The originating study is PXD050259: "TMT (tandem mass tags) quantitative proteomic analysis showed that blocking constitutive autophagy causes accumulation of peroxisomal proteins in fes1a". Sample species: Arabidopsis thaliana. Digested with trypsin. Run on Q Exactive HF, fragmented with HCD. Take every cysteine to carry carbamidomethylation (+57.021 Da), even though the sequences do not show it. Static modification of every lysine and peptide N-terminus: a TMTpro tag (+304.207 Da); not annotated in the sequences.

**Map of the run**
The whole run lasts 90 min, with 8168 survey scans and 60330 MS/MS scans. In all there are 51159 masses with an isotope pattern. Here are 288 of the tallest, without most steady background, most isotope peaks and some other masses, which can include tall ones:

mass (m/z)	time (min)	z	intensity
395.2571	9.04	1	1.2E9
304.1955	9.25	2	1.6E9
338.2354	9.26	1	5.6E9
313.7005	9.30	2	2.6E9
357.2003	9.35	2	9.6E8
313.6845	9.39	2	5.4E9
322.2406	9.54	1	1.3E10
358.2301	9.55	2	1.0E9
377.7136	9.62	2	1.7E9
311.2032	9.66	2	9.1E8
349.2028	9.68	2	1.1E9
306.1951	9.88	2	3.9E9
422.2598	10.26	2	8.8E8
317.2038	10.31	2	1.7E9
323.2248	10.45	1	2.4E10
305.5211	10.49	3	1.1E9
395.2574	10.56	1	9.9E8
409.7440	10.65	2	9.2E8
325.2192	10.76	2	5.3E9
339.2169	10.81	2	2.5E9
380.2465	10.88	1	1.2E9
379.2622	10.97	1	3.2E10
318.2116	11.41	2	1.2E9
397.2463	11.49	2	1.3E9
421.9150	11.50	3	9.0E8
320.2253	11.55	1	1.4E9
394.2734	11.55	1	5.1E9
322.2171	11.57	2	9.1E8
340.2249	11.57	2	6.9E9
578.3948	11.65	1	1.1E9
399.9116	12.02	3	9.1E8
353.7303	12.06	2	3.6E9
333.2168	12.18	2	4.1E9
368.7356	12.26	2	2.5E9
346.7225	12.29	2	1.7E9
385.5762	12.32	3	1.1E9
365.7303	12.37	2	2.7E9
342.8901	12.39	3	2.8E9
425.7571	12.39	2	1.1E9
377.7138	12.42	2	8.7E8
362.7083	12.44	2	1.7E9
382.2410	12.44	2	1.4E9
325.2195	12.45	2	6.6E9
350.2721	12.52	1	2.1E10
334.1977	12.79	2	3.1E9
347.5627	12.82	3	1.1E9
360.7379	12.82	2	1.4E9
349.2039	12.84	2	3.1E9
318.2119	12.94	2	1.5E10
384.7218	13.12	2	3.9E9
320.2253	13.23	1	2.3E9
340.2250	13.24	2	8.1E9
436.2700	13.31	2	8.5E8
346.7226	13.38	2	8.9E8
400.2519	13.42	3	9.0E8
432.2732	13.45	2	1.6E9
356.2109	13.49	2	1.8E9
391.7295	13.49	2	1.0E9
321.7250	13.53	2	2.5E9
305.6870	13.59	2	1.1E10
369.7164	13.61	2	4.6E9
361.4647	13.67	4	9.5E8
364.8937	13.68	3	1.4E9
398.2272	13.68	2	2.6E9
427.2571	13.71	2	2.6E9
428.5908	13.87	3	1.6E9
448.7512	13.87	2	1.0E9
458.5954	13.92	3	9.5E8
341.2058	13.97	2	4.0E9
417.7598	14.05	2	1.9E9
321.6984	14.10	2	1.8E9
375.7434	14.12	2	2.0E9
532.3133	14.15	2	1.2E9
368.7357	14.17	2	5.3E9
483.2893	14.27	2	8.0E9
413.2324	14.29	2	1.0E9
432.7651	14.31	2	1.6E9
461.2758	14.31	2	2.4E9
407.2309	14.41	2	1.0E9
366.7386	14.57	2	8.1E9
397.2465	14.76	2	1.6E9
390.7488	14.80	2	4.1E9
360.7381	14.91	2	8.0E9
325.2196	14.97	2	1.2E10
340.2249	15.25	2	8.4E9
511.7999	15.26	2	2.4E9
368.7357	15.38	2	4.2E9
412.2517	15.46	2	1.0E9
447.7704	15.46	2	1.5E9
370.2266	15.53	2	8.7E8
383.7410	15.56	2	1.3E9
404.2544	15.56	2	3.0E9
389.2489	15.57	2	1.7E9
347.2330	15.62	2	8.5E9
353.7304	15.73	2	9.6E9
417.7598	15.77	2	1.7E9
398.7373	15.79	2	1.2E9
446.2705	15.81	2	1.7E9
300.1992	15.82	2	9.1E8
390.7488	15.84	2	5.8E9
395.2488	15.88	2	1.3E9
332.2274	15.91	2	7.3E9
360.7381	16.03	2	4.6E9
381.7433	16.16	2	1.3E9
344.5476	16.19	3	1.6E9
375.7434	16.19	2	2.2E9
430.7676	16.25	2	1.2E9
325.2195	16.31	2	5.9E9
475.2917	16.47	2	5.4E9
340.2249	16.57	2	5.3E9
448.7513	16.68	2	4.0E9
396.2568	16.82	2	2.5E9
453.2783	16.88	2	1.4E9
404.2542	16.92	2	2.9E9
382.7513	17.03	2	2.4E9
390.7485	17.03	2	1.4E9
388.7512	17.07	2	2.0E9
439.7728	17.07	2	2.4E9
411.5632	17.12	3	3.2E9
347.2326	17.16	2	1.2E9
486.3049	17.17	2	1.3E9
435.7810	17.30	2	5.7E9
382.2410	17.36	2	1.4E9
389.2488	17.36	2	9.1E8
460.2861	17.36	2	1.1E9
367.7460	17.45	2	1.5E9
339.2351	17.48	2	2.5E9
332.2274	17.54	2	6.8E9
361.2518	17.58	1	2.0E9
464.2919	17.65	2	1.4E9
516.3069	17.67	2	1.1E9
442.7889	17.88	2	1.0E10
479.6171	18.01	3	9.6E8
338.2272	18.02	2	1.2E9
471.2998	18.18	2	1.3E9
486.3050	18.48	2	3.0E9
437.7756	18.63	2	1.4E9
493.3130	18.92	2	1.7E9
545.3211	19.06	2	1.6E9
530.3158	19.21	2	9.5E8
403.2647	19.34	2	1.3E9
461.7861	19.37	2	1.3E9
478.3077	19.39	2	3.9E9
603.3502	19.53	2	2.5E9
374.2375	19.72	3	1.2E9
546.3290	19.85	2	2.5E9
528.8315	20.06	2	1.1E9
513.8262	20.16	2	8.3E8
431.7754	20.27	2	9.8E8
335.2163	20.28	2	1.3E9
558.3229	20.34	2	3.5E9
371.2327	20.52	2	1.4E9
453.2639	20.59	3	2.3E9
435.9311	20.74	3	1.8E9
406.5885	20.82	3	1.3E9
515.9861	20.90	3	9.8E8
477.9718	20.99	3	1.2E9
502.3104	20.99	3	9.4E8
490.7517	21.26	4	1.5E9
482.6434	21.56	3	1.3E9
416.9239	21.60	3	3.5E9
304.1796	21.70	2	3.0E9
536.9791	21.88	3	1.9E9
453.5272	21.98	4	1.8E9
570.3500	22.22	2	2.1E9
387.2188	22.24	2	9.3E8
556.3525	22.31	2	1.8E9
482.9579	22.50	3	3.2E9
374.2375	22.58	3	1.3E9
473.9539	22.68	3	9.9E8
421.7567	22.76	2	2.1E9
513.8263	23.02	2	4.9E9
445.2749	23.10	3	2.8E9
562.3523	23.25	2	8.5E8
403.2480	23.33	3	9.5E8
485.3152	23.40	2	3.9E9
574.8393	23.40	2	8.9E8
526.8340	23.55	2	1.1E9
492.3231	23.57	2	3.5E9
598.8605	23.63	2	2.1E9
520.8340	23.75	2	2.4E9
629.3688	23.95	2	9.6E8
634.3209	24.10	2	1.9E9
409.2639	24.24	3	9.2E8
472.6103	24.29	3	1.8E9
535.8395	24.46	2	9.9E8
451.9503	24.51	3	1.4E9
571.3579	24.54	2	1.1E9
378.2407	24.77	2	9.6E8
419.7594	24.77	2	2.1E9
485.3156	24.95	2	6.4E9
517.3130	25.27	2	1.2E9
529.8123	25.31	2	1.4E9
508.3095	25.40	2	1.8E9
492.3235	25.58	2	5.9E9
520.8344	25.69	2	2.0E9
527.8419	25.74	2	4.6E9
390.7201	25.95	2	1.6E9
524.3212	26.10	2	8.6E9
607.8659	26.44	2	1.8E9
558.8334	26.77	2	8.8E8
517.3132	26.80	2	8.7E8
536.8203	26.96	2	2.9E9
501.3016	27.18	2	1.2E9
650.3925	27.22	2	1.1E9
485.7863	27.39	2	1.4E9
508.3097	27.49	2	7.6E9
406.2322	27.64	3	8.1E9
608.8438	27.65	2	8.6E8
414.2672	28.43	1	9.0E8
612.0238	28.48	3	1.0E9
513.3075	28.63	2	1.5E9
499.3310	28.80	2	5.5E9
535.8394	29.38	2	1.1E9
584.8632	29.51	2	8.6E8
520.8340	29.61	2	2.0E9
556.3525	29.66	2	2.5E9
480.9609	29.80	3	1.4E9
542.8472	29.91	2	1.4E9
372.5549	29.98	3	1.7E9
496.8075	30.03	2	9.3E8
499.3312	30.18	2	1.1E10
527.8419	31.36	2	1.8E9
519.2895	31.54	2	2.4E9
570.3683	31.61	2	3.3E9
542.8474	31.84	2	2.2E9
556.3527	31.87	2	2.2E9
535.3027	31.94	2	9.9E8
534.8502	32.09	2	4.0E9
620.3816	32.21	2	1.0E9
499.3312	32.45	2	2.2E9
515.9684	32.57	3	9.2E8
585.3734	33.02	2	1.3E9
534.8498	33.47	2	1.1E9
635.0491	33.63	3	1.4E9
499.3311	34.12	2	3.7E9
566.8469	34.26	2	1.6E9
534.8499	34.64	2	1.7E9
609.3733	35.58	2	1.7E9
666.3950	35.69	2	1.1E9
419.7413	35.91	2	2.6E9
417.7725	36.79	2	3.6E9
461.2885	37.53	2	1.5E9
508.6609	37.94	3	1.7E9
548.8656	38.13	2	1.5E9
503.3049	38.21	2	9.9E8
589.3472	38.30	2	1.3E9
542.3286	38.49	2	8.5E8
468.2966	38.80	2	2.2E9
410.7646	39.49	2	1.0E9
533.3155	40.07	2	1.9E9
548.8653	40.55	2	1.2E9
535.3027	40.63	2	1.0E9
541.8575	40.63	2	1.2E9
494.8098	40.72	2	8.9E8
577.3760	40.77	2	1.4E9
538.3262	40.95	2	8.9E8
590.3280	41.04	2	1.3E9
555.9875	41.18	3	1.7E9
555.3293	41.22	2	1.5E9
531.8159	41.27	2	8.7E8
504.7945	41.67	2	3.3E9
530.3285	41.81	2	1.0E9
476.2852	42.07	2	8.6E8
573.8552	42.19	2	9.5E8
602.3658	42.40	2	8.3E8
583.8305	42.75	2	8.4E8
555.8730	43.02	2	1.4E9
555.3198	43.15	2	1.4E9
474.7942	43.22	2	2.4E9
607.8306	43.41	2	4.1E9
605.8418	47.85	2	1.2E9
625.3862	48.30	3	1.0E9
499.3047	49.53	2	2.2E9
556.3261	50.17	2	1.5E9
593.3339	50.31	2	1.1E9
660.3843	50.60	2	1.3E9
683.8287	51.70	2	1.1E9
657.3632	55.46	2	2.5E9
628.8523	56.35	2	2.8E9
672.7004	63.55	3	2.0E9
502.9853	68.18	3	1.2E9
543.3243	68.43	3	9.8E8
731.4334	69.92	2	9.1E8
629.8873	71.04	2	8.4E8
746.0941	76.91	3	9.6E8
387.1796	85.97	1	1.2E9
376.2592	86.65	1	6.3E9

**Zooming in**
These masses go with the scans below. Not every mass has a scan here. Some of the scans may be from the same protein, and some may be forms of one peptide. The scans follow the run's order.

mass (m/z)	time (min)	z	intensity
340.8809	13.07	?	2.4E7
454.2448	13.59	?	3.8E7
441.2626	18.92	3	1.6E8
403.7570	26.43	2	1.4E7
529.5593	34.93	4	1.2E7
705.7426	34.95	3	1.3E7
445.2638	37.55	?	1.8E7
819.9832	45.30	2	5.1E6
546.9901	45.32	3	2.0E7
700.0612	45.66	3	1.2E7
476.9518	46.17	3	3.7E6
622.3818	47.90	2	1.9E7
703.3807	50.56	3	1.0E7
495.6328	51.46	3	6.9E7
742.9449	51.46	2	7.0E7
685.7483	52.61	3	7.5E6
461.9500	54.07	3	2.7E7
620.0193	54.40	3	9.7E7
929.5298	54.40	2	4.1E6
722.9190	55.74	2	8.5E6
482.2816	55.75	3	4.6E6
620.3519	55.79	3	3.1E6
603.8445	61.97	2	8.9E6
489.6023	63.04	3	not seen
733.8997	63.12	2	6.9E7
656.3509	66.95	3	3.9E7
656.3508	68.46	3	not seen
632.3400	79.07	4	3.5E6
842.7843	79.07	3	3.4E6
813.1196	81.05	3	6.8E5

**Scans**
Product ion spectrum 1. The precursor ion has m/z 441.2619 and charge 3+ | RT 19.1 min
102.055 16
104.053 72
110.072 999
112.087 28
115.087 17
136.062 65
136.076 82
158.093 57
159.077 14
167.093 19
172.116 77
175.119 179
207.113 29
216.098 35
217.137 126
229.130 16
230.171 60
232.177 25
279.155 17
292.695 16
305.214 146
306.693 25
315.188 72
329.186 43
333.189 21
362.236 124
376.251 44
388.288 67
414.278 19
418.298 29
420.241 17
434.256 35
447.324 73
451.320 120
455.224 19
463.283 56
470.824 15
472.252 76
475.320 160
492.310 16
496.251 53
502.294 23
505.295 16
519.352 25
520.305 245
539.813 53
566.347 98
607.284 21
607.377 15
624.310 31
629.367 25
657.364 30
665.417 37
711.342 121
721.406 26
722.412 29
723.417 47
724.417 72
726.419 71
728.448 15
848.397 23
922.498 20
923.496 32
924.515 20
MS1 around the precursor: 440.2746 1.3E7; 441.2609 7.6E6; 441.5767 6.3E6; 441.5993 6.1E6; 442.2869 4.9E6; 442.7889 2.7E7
Ion assignments:
451.32 → y1 +K
566.35 → y2 +D
665.42 → y3 +V
376.25 → b1 +A
463.28 → b2 +S
520.31 → b3 +G
657.36 → b4 +H
329.19 → b4++
502.29 → b3-H2O
492.31 → a3
629.37 → a4
110.07 → imm. H
305.21 → cleaved tag
Peptide call: ASGHVDK
Certainty: 0.90
Source protein: Glycine--tRNA ligase, mitochondrial 1 (At1g29880, O23627)

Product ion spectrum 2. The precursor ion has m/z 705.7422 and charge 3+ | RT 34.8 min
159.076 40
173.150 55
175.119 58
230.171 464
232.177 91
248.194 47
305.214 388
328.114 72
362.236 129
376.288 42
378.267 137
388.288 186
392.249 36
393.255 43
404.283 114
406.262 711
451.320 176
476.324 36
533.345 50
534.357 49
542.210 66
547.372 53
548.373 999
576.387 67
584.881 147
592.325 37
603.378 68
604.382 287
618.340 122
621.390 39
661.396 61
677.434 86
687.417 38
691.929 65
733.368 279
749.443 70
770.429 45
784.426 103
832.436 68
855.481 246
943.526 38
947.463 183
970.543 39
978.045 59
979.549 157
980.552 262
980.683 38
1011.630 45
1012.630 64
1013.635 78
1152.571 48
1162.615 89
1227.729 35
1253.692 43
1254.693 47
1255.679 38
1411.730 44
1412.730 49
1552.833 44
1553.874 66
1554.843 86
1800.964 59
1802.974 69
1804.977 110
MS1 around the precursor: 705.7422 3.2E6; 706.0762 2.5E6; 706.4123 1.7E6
Ion assignments:
451.32 → y1 +K
548.37 → y2 +P
980.68 → y3 +K
534.36 → y4++ +S
584.88 → y5++ +T
691.93 → y7++ +VD
749.44 → y8++ +D
855.48 → y10++ +PD
406.26 → b1 +T
618.34 → b3 +PD
733.37 → b4 +D
832.44 → b5 +V
947.46 → b6 +D
784.43 → b9++ +TSK
378.27 → a1
328.11 → int. PDD
542.21 → int. PDDVD
603.38 → int. TSK-H2O
621.39 → int. TSK
305.21 → cleaved tag
Peptide call: TPDDVDTSKPK
Certainty: 0.99
Source protein: Leucine--tRNA ligase, chloroplastic/mitochondrial (EMB2369, Q9XEA0)

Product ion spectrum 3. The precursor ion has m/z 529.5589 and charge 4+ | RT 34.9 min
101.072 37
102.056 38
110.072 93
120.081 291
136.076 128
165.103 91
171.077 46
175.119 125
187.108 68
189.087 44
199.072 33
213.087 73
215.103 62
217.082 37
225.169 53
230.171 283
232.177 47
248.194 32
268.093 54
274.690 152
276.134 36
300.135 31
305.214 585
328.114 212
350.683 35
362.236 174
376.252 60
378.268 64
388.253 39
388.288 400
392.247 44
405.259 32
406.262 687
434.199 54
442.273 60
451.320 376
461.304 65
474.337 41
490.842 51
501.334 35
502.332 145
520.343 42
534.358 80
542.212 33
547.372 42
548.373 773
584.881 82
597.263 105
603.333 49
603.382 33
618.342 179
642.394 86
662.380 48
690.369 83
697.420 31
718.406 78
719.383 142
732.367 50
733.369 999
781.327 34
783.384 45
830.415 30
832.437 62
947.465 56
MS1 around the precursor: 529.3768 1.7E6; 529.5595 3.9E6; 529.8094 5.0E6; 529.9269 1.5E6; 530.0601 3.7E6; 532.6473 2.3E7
Same neutral mass as scan 2, in a different charge state and at about the same time. The peaks in common include that scan's b3, b4, b5, b6, y1, y2, y4++ and y5++.
Ion assignments:
451.32 → y1 +K
548.37 → y2 +P
274.69 → y2++
490.84 → y3++ +K
534.36 → y4++ +S
584.88 → y5++ +T
642.39 → y6++ +D
406.26 → b1 +T
618.34 → b3 +PD
733.37 → b4 +D
832.44 → b5 +V
947.47 → b6 +D
378.27 → a1
171.08 → int. TS-H2O
187.11 → int. DV-CO
189.09 → int. TS
199.07 → int. DT-H2O
213.09 → int. PD
215.10 → int. DV
217.08 → int. DT
328.11 → int. PDD
502.33 → int. SK-H2O
520.34 → int. SK
542.21 → int. PDDVD
305.21 → cleaved tag
Peptide call: TPDDVDTSKPK
Certainty: 0.99
Source protein: Leucine--tRNA ligase, chloroplastic/mitochondrial (EMB2369, Q9XEA0)

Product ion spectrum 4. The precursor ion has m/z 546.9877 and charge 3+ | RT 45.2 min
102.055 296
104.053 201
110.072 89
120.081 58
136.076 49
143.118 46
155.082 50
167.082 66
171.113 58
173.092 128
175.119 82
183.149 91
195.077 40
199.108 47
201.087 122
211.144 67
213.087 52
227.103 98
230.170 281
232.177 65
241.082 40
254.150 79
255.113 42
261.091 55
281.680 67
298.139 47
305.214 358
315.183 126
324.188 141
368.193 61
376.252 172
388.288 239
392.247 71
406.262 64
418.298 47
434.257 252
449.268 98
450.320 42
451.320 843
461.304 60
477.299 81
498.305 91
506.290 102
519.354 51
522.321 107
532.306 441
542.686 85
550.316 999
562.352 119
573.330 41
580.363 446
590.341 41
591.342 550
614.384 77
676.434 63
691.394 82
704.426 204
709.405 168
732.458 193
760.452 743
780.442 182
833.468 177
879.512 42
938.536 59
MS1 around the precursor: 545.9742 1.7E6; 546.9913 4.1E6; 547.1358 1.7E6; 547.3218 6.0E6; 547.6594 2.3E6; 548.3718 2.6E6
Ion assignments:
451.32 → y1 +K
580.36 → y2 +E
709.41 → y3 +E
780.44 → y4 +A
879.51 → y5 +V
392.25 → b1 +S
449.27 → b2 +G
550.32 → b3 +T
760.45 → b5 +PL
562.35 → y2-H2O
281.68 → y2-H2O++
691.39 → y3-H2O
532.31 → b3-H2O
522.32 → a3
732.46 → a5
143.12 → int. VA-CO
171.11 → int. VA
173.09 → int. AE-CO
183.15 → int. PL-CO
199.11 → int. TP
201.09 → int. AE
211.14 → int. PL
102.06 → imm. E
305.21 → cleaved tag
Peptide call: SGTPLVAEEK
Certainty: 0.99
Source protein: Glycine--tRNA ligase, mitochondrial 1 (At1g29880, O23627)

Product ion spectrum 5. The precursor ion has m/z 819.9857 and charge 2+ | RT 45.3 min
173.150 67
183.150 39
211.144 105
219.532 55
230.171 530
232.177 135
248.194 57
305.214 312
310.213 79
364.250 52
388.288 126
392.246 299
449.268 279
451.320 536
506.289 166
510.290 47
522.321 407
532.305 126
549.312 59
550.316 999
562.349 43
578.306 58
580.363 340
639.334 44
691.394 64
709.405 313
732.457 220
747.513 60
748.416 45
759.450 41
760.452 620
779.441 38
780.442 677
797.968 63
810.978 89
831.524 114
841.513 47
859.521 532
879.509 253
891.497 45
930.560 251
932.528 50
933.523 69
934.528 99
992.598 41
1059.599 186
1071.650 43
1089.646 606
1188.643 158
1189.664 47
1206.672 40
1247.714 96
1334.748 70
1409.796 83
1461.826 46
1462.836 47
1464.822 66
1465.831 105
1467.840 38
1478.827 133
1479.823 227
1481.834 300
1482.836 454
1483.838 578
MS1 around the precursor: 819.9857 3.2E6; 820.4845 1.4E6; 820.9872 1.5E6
Same neutral mass as scan 4, at another charge and at about the same time. Shared peaks include scan 4's b2, b3, b5, y1, y2, y3, y4 and y5.
Ion assignments:
451.32 → y1 +K
580.36 → y2 +E
709.41 → y3 +E
780.44 → y4 +A
879.51 → y5 +V
992.60 → y6 +L
1089.65 → y7 +P
1247.71 → y9 +GT
392.25 → b1 +S
449.27 → b2 +G
550.32 → b3 +T
760.45 → b5 +PL
859.52 → b6 +V
930.56 → b7 +A
1059.60 → b8 +E
1188.64 → b9 +E
562.35 → y2-H2O
691.39 → y3-H2O
532.31 → b3-H2O
841.51 → b6-H2O
364.25 → a1
522.32 → a3
732.46 → a5
831.52 → a6
810.98 → precursor-H2O++
183.15 → int. PL-CO
211.14 → int. PL
310.21 → int. PLV
510.29 → int. PLVAE
639.33 → int. PLVAEE
305.21 → cleaved tag
Peptide call: SGTPLVAEEK
Certainty: 0.99
Source protein: Glycine--tRNA ligase, mitochondrial 1 (At1g29880, O23627)

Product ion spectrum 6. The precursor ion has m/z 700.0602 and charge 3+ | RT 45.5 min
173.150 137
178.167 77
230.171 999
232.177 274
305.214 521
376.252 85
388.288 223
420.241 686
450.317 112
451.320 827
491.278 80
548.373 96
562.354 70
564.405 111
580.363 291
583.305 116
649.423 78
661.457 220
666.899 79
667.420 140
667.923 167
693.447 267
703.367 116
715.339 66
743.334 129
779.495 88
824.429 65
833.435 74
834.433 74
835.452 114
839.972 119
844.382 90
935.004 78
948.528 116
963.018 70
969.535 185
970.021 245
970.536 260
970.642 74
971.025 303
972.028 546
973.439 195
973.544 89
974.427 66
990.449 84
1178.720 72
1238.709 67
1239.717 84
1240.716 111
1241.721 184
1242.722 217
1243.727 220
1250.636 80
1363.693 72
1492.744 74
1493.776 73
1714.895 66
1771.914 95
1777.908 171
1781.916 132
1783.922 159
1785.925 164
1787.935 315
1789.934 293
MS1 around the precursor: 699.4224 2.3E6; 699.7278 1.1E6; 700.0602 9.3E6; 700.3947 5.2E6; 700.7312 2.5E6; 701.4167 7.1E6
Ion assignments:
451.32 → y1 +K
580.36 → y2 +E
693.45 → y3 +L
839.97 → y8++
420.24 → b1 +D
583.31 → b2 +Y
743.33 → b3 +C
844.38 → b4 +T
703.37 → b6++ +EK
824.43 → b8++ +LE
562.35 → y2-H2O
715.34 → a3
305.21 → cleaved tag
Peptide call: DYCTEKLEK
Certainty: 0.99
Source protein: Glycine--tRNA ligase, mitochondrial 1 (At1g29880, O23627)

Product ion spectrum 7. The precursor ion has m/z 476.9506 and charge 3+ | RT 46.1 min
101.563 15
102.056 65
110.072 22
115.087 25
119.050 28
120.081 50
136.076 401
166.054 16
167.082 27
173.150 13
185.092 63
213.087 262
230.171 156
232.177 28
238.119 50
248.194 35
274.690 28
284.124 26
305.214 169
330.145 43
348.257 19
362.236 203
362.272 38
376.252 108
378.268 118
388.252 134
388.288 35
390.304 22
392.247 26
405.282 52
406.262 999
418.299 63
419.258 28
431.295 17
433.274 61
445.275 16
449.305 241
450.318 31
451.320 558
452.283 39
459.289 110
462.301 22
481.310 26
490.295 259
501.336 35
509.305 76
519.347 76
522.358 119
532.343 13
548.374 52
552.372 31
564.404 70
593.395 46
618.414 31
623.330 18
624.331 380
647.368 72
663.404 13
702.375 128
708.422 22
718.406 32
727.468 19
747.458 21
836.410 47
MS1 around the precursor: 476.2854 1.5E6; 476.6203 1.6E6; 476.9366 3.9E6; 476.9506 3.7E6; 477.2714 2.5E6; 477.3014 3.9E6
Ion assignments:
451.32 → y1 +K
564.40 → y2 +L
727.47 → y3 +Y
376.25 → b1 +A
490.30 → b2 +N
702.38 → b4 +PD
348.26 → a1
462.30 → a2
136.08 → imm. Y
305.21 → cleaved tag
Peptide call: ANPDYLK
Certainty: 0.70
Source protein: Leucine--tRNA ligase, chloroplastic/mitochondrial (EMB2369, Q9XEA0), if the peptide is right

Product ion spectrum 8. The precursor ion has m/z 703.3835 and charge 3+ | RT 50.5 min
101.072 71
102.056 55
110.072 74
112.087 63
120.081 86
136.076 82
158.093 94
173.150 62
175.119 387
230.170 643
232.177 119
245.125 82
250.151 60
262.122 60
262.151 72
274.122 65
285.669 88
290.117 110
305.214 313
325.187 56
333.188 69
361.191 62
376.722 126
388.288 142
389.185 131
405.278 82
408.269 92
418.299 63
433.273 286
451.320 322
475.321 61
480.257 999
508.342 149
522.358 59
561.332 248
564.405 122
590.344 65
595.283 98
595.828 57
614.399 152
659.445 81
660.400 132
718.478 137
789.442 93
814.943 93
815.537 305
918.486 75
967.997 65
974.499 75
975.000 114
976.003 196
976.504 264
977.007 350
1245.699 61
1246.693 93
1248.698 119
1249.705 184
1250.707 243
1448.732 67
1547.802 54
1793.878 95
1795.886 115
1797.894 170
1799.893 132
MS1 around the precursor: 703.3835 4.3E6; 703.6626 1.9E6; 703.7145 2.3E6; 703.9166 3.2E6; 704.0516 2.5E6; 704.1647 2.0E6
Ion assignments:
175.12 → y1 +R
262.15 → y2 +S
333.19 → y3 +A
480.26 → y4 +F
595.28 → y5 +D
595.83 → y7++ +YK
1448.73 → y9 +EE
1547.80 → y10 +V
433.27 → b1 +Q
561.33 → b2 +Q
660.40 → b3 +V
789.44 → b4 +E
918.49 → b5 +E
814.94 → b8++ +YKD
158.09 → y1-NH3
245.13 → y2-NH3
405.28 → a1
101.07 → imm. Q
102.06 → imm. E
112.09 → imm. R-NH3
120.08 → imm. F
136.08 → imm. Y
305.21 → cleaved tag
Peptide call: QQVEEYKDFASR
Certainty: 0.99
Source protein: Leucine--tRNA ligase, chloroplastic/mitochondrial (EMB2369, Q9XEA0)

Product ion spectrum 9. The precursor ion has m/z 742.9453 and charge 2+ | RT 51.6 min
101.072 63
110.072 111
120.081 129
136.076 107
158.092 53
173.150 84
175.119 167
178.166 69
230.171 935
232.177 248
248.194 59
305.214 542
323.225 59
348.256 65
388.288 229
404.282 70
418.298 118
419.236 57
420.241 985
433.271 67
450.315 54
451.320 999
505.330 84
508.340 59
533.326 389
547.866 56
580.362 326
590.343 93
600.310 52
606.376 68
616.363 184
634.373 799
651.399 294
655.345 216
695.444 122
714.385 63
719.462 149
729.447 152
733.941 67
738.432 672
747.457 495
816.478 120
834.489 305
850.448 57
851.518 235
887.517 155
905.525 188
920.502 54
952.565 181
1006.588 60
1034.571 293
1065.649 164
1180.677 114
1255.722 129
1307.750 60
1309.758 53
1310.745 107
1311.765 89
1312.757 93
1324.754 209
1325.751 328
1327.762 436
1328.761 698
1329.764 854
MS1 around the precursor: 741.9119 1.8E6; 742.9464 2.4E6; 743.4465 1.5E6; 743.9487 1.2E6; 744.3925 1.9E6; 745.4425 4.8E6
Ion assignments:
451.32 → y1 +K
580.36 → y2 +E
651.40 → y3 +A
738.43 → y4 +S
851.52 → y5 +I
952.57 → y6 +T
1065.65 → y7 +L
420.24 → b1 +D
533.33 → b2 +L
634.37 → b3 +T
747.46 → b4 +I
834.49 → b5 +S
905.53 → b6 +A
1034.57 → b7 +E
616.36 → b3-H2O
729.45 → b4-H2O
816.48 → b5-H2O
887.52 → b6-H2O
505.33 → a2
606.38 → a3
719.46 → a4
733.94 → precursor-H2O++
305.21 → cleaved tag
Peptide call: DLTISAEK
Certainty: 0.99
Source protein: Glycine--tRNA ligase, mitochondrial 1 (At1g29880, O23627)

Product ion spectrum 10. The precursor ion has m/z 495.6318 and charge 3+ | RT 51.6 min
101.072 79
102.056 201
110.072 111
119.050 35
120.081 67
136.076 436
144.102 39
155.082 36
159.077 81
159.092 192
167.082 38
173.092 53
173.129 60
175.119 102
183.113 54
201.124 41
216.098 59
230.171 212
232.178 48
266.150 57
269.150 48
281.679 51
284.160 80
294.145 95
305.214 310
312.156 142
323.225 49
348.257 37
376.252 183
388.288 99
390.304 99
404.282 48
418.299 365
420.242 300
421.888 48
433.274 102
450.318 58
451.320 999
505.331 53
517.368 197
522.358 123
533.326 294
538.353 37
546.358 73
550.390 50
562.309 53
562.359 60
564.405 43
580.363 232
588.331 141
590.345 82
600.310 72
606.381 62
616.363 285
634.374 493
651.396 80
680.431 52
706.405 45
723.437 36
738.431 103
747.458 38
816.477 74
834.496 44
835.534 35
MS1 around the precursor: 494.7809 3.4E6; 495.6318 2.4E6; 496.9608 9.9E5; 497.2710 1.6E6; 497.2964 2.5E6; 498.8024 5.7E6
Same neutral mass as scan 9, in a different charge state and at about the same time. Recurring here: scan 9's b2, b3, b4, b5, y1, y2, y3 and y4.
Ion assignments:
451.32 → y1 +K
580.36 → y2 +E
651.40 → y3 +A
738.43 → y4 +S
420.24 → b1 +D
533.33 → b2 +L
634.37 → b3 +T
747.46 → b4 +I
834.50 → b5 +S
281.68 → y2-H2O++
616.36 → b3-H2O
816.48 → b5-H2O
505.33 → a2
606.38 → a3
102.06 → imm. E
305.21 → cleaved tag
Peptide call: DLTISAEK
Certainty: 0.99
Source protein: Glycine--tRNA ligase, mitochondrial 1 (At1g29880, O23627)

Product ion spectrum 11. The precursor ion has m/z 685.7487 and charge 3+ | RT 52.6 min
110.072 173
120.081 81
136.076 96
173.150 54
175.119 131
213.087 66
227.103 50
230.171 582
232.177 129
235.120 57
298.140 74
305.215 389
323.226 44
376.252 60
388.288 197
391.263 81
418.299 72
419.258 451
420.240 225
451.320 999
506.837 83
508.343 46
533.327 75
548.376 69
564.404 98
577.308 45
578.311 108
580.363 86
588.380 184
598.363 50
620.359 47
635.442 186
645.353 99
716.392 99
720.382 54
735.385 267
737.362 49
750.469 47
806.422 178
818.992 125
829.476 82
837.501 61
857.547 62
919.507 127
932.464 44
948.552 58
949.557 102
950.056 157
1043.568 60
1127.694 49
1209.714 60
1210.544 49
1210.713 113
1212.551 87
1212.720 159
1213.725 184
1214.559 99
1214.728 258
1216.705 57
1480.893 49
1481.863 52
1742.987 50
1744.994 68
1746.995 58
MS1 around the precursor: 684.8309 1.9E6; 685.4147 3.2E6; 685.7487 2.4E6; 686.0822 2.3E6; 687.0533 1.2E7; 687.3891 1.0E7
Ion assignments:
451.32 → y1 +K
580.36 → y2 +E
506.84 → y3++ +K
1127.69 → y4 +D
818.99 → y9++
419.26 → b1 +N
645.35 → b3 +PE
716.39 → b4 +A
829.48 → b5 +L
1043.57 → b7 +VD
391.26 → a1
298.14 → int. PEA
305.22 → cleaved tag
Peptide call: NPEALVDKEK
Certainty: 0.99
Source protein: Leucine--tRNA ligase, chloroplastic/mitochondrial (EMB2369, Q9XEA0)

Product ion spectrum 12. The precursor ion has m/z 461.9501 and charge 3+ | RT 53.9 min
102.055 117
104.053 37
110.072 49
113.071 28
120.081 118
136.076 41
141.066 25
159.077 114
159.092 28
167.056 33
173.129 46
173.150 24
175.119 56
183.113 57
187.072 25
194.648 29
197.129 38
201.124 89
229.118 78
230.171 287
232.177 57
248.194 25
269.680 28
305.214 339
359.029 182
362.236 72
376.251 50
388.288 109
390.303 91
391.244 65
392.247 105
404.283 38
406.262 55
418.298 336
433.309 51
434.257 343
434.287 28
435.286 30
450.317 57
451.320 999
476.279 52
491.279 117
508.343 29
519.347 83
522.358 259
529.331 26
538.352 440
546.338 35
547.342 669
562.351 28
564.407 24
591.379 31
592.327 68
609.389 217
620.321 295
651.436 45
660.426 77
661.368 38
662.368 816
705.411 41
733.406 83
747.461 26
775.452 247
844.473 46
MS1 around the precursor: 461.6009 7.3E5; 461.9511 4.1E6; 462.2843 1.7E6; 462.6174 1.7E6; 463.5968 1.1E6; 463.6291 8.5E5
Ion assignments:
451.32 → y1 +K
522.36 → y2 +A
609.39 → y3 +S
434.26 → b1 +E
547.34 → b2 +L
662.37 → b3 +D
775.45 → b4 +L
433.31 → y1-H2O
591.38 → y3-H2O
529.33 → b2-H2O
844.47 → b5-H2O
406.26 → a1
519.35 → a2
747.46 → a4
141.07 → int. SA-H2O
159.08 → int. SA
173.13 → int. LS-CO
183.11 → int. LS-H2O
201.12 → int. LS
229.12 → int. LD
102.06 → imm. E
305.21 → cleaved tag
Peptide call: ELDLSAK
Certainty: 0.80
Also possible: ELDLASK (0.05)
More than one sequence is compatible with the scan.

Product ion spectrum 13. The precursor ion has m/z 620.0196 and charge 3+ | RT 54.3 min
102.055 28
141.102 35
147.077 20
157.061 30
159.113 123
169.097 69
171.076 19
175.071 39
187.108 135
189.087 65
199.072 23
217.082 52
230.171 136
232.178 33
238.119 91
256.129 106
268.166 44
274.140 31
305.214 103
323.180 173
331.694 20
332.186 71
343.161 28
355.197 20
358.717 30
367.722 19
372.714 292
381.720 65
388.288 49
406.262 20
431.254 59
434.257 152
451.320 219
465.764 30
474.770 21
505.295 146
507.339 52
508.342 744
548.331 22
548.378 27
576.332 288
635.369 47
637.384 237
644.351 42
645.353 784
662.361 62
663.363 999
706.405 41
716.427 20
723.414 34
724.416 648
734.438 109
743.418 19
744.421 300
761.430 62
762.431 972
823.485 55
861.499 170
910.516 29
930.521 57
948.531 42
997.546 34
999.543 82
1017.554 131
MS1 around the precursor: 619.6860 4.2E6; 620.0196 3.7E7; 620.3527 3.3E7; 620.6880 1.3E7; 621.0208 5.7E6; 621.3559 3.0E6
Ion assignments:
451.32 → y1 +K
508.34 → y2 +G
637.38 → y3 +E
724.42 → y4 +S
823.49 → y5 +V
910.52 → y6 +S
997.55 → y7 +S
434.26 → b1 +E
505.30 → b2 +A
576.33 → b3 +A
663.36 → b4 +S
762.43 → b5 +V
861.50 → b6 +V
948.53 → b7 +S
706.41 → y4-H2O
645.35 → b4-H2O
744.42 → b5-H2O
930.52 → b7-H2O
1017.55 → b8-H2O
406.26 → a1
548.33 → a3
635.37 → a4
734.44 → a5
147.08 → int. SS-CO
157.06 → int. SS-H2O
159.11 → int. SV-CO
169.10 → int. SV-H2O
175.07 → int. SS
187.11 → int. SV
189.09 → int. SE-CO
199.07 → int. SE-H2O
217.08 → int. SE
256.13 → int. VSS-H2O
274.14 → int. VSS
102.06 → imm. E
305.21 → cleaved tag
Peptide call: EAASVVSSVSEGK
Certainty: 0.99
Source protein: Glycine--tRNA ligase, mitochondrial 1 (At1g29880, O23627)

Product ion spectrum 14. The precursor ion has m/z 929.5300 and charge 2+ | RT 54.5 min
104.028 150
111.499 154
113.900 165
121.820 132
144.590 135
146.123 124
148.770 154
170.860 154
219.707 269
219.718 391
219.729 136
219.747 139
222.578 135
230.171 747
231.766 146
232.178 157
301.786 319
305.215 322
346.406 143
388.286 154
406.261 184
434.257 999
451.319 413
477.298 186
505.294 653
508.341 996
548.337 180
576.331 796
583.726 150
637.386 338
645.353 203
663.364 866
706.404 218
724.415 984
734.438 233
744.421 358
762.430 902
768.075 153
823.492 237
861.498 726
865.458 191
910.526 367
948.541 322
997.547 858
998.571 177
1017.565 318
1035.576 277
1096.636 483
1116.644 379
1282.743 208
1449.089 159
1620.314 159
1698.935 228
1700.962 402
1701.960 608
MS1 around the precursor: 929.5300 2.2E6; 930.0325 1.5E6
The same neutral mass as scan 13, at another charge and at about the same time. Shared peaks include scan 13's b7, y1, y2, y3, y4, y5, y6 and y7.
Ion assignments:
451.32 → y1 +K
508.34 → y2 +G
637.39 → y3 +E
724.42 → y4 +S
823.49 → y5 +V
910.53 → y6 +S
997.55 → y7 +S
1096.64 → y8 +V
434.26 → b1 +E
505.29 → b2 +A
576.33 → b3 +A
663.36 → b4 +S
762.43 → b5 +V
861.50 → b6 +V
948.54 → b7 +S
1035.58 → b8 +S
706.40 → y4-H2O
645.35 → b4-H2O
744.42 → b5-H2O
1017.57 → b8-H2O
406.26 → a1
477.30 → a2
548.34 → a3
734.44 → a5
305.22 → cleaved tag
Peptide call: EAASVVSSVSEGK
Certainty: 0.90
Source protein: Glycine--tRNA ligase, mitochondrial 1 (At1g29880, O23627)

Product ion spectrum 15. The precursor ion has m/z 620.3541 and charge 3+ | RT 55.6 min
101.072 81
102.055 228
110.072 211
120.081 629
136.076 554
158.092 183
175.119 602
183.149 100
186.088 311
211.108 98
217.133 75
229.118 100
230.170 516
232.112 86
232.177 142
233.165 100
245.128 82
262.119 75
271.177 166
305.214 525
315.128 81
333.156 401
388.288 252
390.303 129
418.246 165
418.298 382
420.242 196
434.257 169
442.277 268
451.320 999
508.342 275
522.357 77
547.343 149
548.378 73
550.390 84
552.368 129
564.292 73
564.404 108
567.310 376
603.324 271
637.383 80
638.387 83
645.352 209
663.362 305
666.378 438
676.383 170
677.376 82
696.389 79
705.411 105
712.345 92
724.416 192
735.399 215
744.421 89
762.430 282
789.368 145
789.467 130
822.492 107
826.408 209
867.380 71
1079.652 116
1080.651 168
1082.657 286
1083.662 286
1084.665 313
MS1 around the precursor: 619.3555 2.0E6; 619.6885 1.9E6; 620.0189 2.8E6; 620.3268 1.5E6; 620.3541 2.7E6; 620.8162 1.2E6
Ion assignments:
451.32 → y1 +K
508.34 → y2 +G
637.38 → y3 +E
724.42 → y4 +S
677.38 → y11++
434.26 → b1 +E
663.36 → b4 +AAS
762.43 → b5 +V
645.35 → b4-H2O
744.42 → b5-H2O
102.06 → imm. E
305.21 → cleaved tag
638.39 → y3 13C
Peptide call: EAASVVSSVSEGK with an M+1 precursor
Certainty: 0.99
Source protein: Glycine--tRNA ligase, mitochondrial 1 (At1g29880, O23627)

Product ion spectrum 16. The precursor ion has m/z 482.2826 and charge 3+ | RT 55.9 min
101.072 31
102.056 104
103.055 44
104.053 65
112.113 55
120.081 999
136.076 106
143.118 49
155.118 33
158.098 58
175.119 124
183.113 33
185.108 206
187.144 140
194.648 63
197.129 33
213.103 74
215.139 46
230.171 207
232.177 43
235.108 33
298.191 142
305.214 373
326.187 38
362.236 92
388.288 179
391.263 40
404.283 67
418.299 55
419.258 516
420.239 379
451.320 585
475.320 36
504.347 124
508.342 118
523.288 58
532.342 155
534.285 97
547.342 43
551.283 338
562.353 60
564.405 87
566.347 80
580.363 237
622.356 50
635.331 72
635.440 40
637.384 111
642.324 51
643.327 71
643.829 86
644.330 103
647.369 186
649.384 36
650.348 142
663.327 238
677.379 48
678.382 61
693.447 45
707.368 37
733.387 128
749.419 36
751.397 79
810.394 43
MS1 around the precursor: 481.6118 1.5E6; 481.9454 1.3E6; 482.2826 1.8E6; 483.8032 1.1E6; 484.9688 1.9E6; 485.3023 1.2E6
Ion assignments:
451.32 → y1 +K
564.41 → y2 +L
635.44 → y3 +A
420.24 → b1 +D
534.29 → b2 +N
663.33 → b3 +E
810.39 → b4 +F
635.33 → a3
102.06 → imm. E
120.08 → imm. F
305.21 → cleaved tag
Peptide call: DNEFALK
Certainty: 0.85
Also possible: DMVTLEK with an M+1 precursor (0.10)
More than one sequence is compatible with the scan.
Source protein: Leucine--tRNA ligase, chloroplastic/mitochondrial (EMB2369, Q9XEA0)

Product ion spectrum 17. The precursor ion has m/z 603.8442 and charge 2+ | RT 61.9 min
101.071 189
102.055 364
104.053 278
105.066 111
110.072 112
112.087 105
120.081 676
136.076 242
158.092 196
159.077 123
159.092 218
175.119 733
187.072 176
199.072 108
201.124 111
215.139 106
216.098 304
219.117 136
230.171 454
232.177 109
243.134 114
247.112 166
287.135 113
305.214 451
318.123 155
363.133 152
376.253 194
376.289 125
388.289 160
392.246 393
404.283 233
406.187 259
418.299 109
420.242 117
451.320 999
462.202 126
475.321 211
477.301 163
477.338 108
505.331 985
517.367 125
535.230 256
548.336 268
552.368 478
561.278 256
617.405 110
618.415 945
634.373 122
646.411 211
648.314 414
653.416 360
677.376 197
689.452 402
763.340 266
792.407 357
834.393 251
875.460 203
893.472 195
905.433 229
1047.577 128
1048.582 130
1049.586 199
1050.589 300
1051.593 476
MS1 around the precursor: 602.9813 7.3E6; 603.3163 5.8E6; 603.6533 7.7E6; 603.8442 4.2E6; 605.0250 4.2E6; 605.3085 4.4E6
Ion assignments: nothing assigned
Peptide call: not identified

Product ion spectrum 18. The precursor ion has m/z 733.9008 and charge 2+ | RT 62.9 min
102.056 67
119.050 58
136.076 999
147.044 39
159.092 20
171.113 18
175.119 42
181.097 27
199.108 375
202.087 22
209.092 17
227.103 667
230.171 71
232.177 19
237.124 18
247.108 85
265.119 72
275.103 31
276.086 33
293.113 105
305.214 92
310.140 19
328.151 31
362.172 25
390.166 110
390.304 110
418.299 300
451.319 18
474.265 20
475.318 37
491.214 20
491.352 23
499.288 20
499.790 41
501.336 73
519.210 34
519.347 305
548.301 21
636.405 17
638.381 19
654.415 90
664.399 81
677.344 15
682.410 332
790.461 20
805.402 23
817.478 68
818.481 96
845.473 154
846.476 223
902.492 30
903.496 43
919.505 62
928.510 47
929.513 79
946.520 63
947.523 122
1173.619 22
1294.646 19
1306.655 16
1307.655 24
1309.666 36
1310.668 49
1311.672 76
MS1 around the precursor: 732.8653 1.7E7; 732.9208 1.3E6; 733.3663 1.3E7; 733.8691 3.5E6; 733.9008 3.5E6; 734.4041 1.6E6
Ion assignments:
175.12 → y1 +R
790.46 → y6
919.51 → y7 +E
548.30 → b3 +AGD
677.34 → b4 +E
805.40 → b5 +Q
102.06 → imm. E
305.21 → cleaved tag
Peptide call: AGDEQLNLFR
Certainty: 0.90
Source protein: Glycine--tRNA ligase, mitochondrial 1 (At1g29880, O23627)

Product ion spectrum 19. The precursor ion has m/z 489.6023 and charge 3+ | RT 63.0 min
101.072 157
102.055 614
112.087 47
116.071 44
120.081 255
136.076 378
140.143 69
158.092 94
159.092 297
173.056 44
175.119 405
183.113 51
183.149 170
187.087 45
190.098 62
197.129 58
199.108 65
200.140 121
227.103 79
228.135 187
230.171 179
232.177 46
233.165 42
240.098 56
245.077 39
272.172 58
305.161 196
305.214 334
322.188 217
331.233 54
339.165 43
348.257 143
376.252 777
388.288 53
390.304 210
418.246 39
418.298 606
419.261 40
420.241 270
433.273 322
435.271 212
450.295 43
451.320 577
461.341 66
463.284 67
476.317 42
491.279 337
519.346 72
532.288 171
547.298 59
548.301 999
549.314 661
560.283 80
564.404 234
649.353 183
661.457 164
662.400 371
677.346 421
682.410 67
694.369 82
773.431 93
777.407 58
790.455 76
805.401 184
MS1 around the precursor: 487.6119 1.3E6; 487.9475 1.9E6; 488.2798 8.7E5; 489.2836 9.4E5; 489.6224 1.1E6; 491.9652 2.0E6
The same neutral mass as scan 18, at another charge and at about the same time. Recurring here: scan 18's b3, b4, b5, y1 and y6.
Ion assignments:
175.12 → y1 +R
322.19 → y2 +F
435.27 → y3 +L
549.31 → y4 +N
662.40 → y5 +L
790.46 → y6 +Q
376.25 → b1 +A
433.27 → b2 +G
548.30 → b3 +D
677.35 → b4 +E
805.40 → b5 +Q
158.09 → y1-NH3
305.16 → y2-NH3
418.25 → y3-NH3
532.29 → y4-NH3
773.43 → y6-NH3
348.26 → a1
777.41 → a5
173.06 → int. GD
200.14 → int. LN-CO
228.14 → int. LN
245.08 → int. DE
101.07 → imm. Q
102.06 → imm. E
112.09 → imm. R-NH3
120.08 → imm. F
305.21 → cleaved tag
Peptide call: AGDEQLNLFR
Certainty: 0.99
Source protein: Glycine--tRNA ligase, mitochondrial 1 (At1g29880, O23627)

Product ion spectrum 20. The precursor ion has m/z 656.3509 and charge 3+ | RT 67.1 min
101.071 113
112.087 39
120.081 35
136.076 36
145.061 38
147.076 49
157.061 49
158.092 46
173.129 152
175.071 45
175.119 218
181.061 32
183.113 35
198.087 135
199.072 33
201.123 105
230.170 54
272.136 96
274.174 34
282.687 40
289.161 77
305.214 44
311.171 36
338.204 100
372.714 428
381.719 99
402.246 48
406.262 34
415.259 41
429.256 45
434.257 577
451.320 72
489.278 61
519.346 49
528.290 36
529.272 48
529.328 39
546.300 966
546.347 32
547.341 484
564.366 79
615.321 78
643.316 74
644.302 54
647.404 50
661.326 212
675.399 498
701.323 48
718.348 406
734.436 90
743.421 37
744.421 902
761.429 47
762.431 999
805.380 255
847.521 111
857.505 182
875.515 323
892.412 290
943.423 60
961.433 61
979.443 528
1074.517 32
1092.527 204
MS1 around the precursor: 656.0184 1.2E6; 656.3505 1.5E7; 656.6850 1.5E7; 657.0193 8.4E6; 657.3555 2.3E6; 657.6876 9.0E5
Ion assignments:
175.12 → y1 +R
289.16 → y2 +N
402.25 → y3 +L
489.28 → y4 +S
546.30 → y5 +G
661.33 → y6 +N[+0.9840]
718.35 → y7 +G
805.38 → y8 +S
892.41 → y9 +S
979.44 → y10 +S
1092.53 → y11 +I
434.26 → b1 +E
547.34 → b2 +L
675.40 → b3 +Q
762.43 → b4 +S
875.52 → b5 +I
158.09 → y1-NH3
272.14 → y2-NH3
528.29 → y5-H2O
529.27 → y5-NH3
643.32 → y6-H2O
644.30 → y6-NH3
701.32 → y7-NH3
961.43 → y10-H2O
1074.52 → y11-H2O
529.33 → b2-H2O
744.42 → b4-H2O
857.51 → b5-H2O
406.26 → a1
519.35 → a2
647.40 → a3
734.44 → a4
847.52 → a5
145.06 → int. SG
147.08 → int. SS-CO
157.06 → int. SS-H2O
173.13 → int. SI-CO
175.07 → int. SS
183.11 → int. SI-H2O
201.12 → int. SI
101.07 → imm. Q
112.09 → imm. R-NH3
305.21 → cleaved tag
Peptide call: ELQSIISSSGN[+0.9840]GSLNR
Certainty: 0.99
Source protein: Glycine--tRNA ligase, mitochondrial 1 (At1g29880, O23627)

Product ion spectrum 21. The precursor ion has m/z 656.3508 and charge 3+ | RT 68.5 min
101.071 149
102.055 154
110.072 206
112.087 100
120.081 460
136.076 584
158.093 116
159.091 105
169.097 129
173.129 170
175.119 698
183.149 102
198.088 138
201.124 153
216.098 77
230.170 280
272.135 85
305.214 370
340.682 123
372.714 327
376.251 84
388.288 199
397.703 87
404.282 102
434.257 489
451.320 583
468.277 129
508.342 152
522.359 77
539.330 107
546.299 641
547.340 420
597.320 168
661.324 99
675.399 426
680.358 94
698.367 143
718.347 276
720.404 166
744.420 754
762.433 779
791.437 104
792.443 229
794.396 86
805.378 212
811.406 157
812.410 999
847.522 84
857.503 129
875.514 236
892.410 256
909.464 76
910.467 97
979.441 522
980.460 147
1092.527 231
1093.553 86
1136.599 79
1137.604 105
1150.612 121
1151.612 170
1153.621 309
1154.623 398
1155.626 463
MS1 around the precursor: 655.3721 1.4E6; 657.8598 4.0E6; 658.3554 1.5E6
Same precursor as scan 20. Recurring here: that scan's y1, y5, y6, y7, y8, y9, y10 and y11.
Ion assignments:
175.12 → y1 +R
546.30 → y5
661.32 → y6 +N[+0.9840]
718.35 → y7 +G
805.38 → y8 +S
892.41 → y9 +S
979.44 → y10 +S
1092.53 → y11 +I
434.26 → b1 +E
547.34 → b2 +L
675.40 → b3 +Q
762.43 → b4 +S
875.51 → b5 +I
158.09 → y1-NH3
272.14 → y2-NH3
744.42 → b4-H2O
857.50 → b5-H2O
847.52 → a5
173.13 → int. SI-CO
198.09 → int. QS-H2O
201.12 → int. SI
216.10 → int. QS
101.07 → imm. Q
102.06 → imm. E
112.09 → imm. R-NH3
305.21 → cleaved tag
Peptide call: ELQSIISSSGN[+0.9840]GSLNR
Certainty: 0.99
Source protein: Glycine--tRNA ligase, mitochondrial 1 (At1g29880, O23627)

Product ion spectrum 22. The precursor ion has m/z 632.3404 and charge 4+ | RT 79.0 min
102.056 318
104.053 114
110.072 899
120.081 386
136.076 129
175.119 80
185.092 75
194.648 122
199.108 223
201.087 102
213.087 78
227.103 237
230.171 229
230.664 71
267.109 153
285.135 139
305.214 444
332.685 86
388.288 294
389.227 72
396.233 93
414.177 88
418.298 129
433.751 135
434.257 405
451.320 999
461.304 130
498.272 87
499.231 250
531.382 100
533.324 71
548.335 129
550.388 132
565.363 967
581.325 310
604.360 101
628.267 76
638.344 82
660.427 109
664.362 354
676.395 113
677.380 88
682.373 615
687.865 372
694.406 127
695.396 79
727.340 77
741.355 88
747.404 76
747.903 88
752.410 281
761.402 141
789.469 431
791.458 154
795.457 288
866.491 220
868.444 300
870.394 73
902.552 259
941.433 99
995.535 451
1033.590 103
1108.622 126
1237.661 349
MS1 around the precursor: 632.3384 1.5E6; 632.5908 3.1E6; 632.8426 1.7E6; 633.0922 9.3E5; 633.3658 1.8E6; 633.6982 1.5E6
Ion assignments:
451.32 → y1 +K
565.36 → y2 +N
694.41 → y3 +E
791.46 → y4 +P
396.23 → y4++
434.26 → b1 +E
581.33 → b2 +F
682.37 → b3 +T
795.46 → b4 +L
866.49 → b5 +A
995.54 → b6 +E
1108.62 → b7 +I
1237.66 → b8 +E
687.87 → b9++ +H
761.40 → b10++ +F
868.44 → b12++ +VD
548.34 → y2-NH3
676.40 → y3-H2O
677.38 → y3-NH3
664.36 → b3-H2O
185.09 → int. DP-CO
199.11 → int. PE-CO
201.09 → int. AE
213.09 → int. DP
227.10 → int. PE
267.11 → int. EH
285.14 → int. HF
414.18 → int. EHF
499.23 → int. HFVD
102.06 → imm. E
110.07 → imm. H
120.08 → imm. F
305.21 → cleaved tag
Peptide call: EFTLAEIEHFVDPENK
Certainty: 0.99
Source protein: Glycine--tRNA ligase, mitochondrial 1 (At1g29880, O23627)

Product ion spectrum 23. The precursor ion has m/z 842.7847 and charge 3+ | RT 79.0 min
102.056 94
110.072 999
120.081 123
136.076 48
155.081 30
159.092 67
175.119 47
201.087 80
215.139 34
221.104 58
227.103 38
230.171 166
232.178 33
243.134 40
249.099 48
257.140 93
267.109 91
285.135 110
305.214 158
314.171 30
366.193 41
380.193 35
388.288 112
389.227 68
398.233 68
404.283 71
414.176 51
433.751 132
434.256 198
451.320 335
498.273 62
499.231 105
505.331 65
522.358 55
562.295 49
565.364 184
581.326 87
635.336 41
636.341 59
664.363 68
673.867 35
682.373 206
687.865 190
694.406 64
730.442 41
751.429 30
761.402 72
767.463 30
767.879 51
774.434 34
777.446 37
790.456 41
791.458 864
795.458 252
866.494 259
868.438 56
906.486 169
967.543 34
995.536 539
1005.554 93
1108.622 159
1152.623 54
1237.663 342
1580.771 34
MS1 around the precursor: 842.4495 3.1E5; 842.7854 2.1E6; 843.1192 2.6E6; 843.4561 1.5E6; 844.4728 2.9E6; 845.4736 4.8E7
Same neutral mass as scan 22, at another charge and at about the same time. Recurring here: that scan's b7, b8, b9++, b10++, y1, y2, y3 and y4.
Ion assignments:
451.32 → y1 +K
565.36 → y2 +N
694.41 → y3 +E
791.46 → y4 +P
906.49 → y5 +D
1005.55 → y6 +V
1152.62 → y7 +F
434.26 → b1 +E
581.33 → b2 +F
682.37 → b3 +T
795.46 → b4 +L
866.49 → b5 +A
995.54 → b6 +E
1108.62 → b7 +I
1237.66 → b8 +E
687.87 → b9++ +H
761.40 → b10++ +F
774.43 → y4-NH3
636.34 → y8-H2O++
664.36 → b3-H2O
777.45 → b4-H2O
767.46 → a4
967.54 → a6
201.09 → int. AE
215.14 → int. TL
227.10 → int. PE
243.13 → int. EI
249.10 → int. EH-H2O
257.14 → int. HF-CO
267.11 → int. EH
285.14 → int. HF
314.17 → int. LAE
380.19 → int. IEH
414.18 → int. EHF
499.23 → int. HFVD
102.06 → imm. E
110.07 → imm. H
120.08 → imm. F
305.21 → cleaved tag
Peptide call: EFTLAEIEHFVDPENK
Certainty: 0.99
Source protein: Glycine--tRNA ligase, mitochondrial 1 (At1g29880, O23627)

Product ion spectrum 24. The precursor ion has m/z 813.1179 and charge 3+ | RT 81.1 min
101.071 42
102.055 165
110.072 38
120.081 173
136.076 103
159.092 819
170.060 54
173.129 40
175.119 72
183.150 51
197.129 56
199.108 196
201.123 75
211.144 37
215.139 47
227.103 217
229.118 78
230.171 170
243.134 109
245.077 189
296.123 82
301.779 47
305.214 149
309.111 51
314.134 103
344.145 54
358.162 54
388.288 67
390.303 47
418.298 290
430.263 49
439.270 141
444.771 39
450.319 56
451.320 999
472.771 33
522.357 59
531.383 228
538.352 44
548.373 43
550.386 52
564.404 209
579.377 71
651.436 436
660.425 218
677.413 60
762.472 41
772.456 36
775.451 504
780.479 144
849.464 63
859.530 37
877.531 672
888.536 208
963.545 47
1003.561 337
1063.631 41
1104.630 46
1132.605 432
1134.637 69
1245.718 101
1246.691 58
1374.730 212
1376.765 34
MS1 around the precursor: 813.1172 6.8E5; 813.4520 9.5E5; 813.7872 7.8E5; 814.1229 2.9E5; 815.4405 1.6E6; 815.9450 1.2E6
Ion assignments:
451.32 → y1 +K
564.40 → y2 +I
651.44 → y3 +S
780.48 → y4 +E
877.53 → y5 +P
439.27 → y5++
418.30 → b1 +L
531.38 → b2 +L
660.43 → b3 +E
775.45 → b4 +D
888.54 → b5 +L
1003.56 → b6 +D
1132.61 → b7 +E
1374.73 → b9 +LE
762.47 → y4-H2O
430.26 → y5-H2O++
390.30 → a1
173.13 → int. SI-CO
199.11 → int. PE-CO
201.12 → int. SI
215.14 → int. LE-CO
227.10 → int. PE
229.12 → int. DL
243.13 → int. LE
245.08 → int. ED
296.12 → int. PES-H2O
314.13 → int. PES
344.15 → int. DLD
358.16 → int. LED
102.06 → imm. E
159.09 → imm. W
305.21 → cleaved tag
Peptide call: LLEDLDELEWPESIK
Certainty: 0.99
Source protein: Leucine--tRNA ligase, chloroplastic/mitochondrial (EMB2369, Q9XEA0)

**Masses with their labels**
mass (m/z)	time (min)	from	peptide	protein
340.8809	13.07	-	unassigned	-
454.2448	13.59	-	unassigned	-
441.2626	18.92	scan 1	ASGHVDK	At1g29880
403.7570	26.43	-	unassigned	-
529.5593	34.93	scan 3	TPDDVDTSKPK	EMB2369
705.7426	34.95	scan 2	TPDDVDTSKPK	EMB2369
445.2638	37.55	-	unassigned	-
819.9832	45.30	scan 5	SGTPLVAEEK	At1g29880
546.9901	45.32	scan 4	SGTPLVAEEK	At1g29880
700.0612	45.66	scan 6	DYCTEKLEK	At1g29880
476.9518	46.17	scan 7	ANPDYLK (uncertain)	EMB2369, if the peptide is right
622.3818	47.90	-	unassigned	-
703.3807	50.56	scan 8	QQVEEYKDFASR	EMB2369
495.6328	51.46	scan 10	DLTISAEK	At1g29880
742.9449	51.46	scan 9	DLTISAEK	At1g29880
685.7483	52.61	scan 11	NPEALVDKEK	EMB2369
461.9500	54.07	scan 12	ELDLSAK (uncertain)	-
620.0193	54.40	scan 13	EAASVVSSVSEGK	At1g29880
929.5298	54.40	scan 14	EAASVVSSVSEGK	At1g29880
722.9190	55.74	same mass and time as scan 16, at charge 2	DNEFALK	EMB2369
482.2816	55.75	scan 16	DNEFALK	EMB2369
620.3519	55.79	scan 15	EAASVVSSVSEGK with an M+1 precursor	At1g29880
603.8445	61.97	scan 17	unassigned	-
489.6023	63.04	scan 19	AGDEQLNLFR	At1g29880
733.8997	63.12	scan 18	AGDEQLNLFR	At1g29880
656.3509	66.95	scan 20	ELQSIISSSGN[+0.9840]GSLNR	At1g29880
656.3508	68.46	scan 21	ELQSIISSSGN[+0.9840]GSLNR	At1g29880
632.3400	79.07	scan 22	EFTLAEIEHFVDPENK	At1g29880
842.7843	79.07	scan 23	EFTLAEIEHFVDPENK	At1g29880
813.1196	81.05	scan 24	LLEDLDELEWPESIK	EMB2369

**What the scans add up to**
- Scans 1, 4, 5, 6, 9, 10, 13, 14, 15, 18, 19, 20, 21, 22 and 23: 8 peptides of Glycine--tRNA ligase, mitochondrial 1 (At1g29880, O23627). These scans cover residues 98-113, 187-193, 216-232, 342-357, 473-482, 599-608 and 697-709 of its 729 residues.
- Scans 2, 3, 8, 11, 16 and 24: 5 peptides of Leucine--tRNA ligase, chloroplastic/mitochondrial (EMB2369, Q9XEA0). These scans cover residues 106-116, 285-299, 365-376, 434-440 and 608-617 of its 973 residues. Scan 7 may belong here too.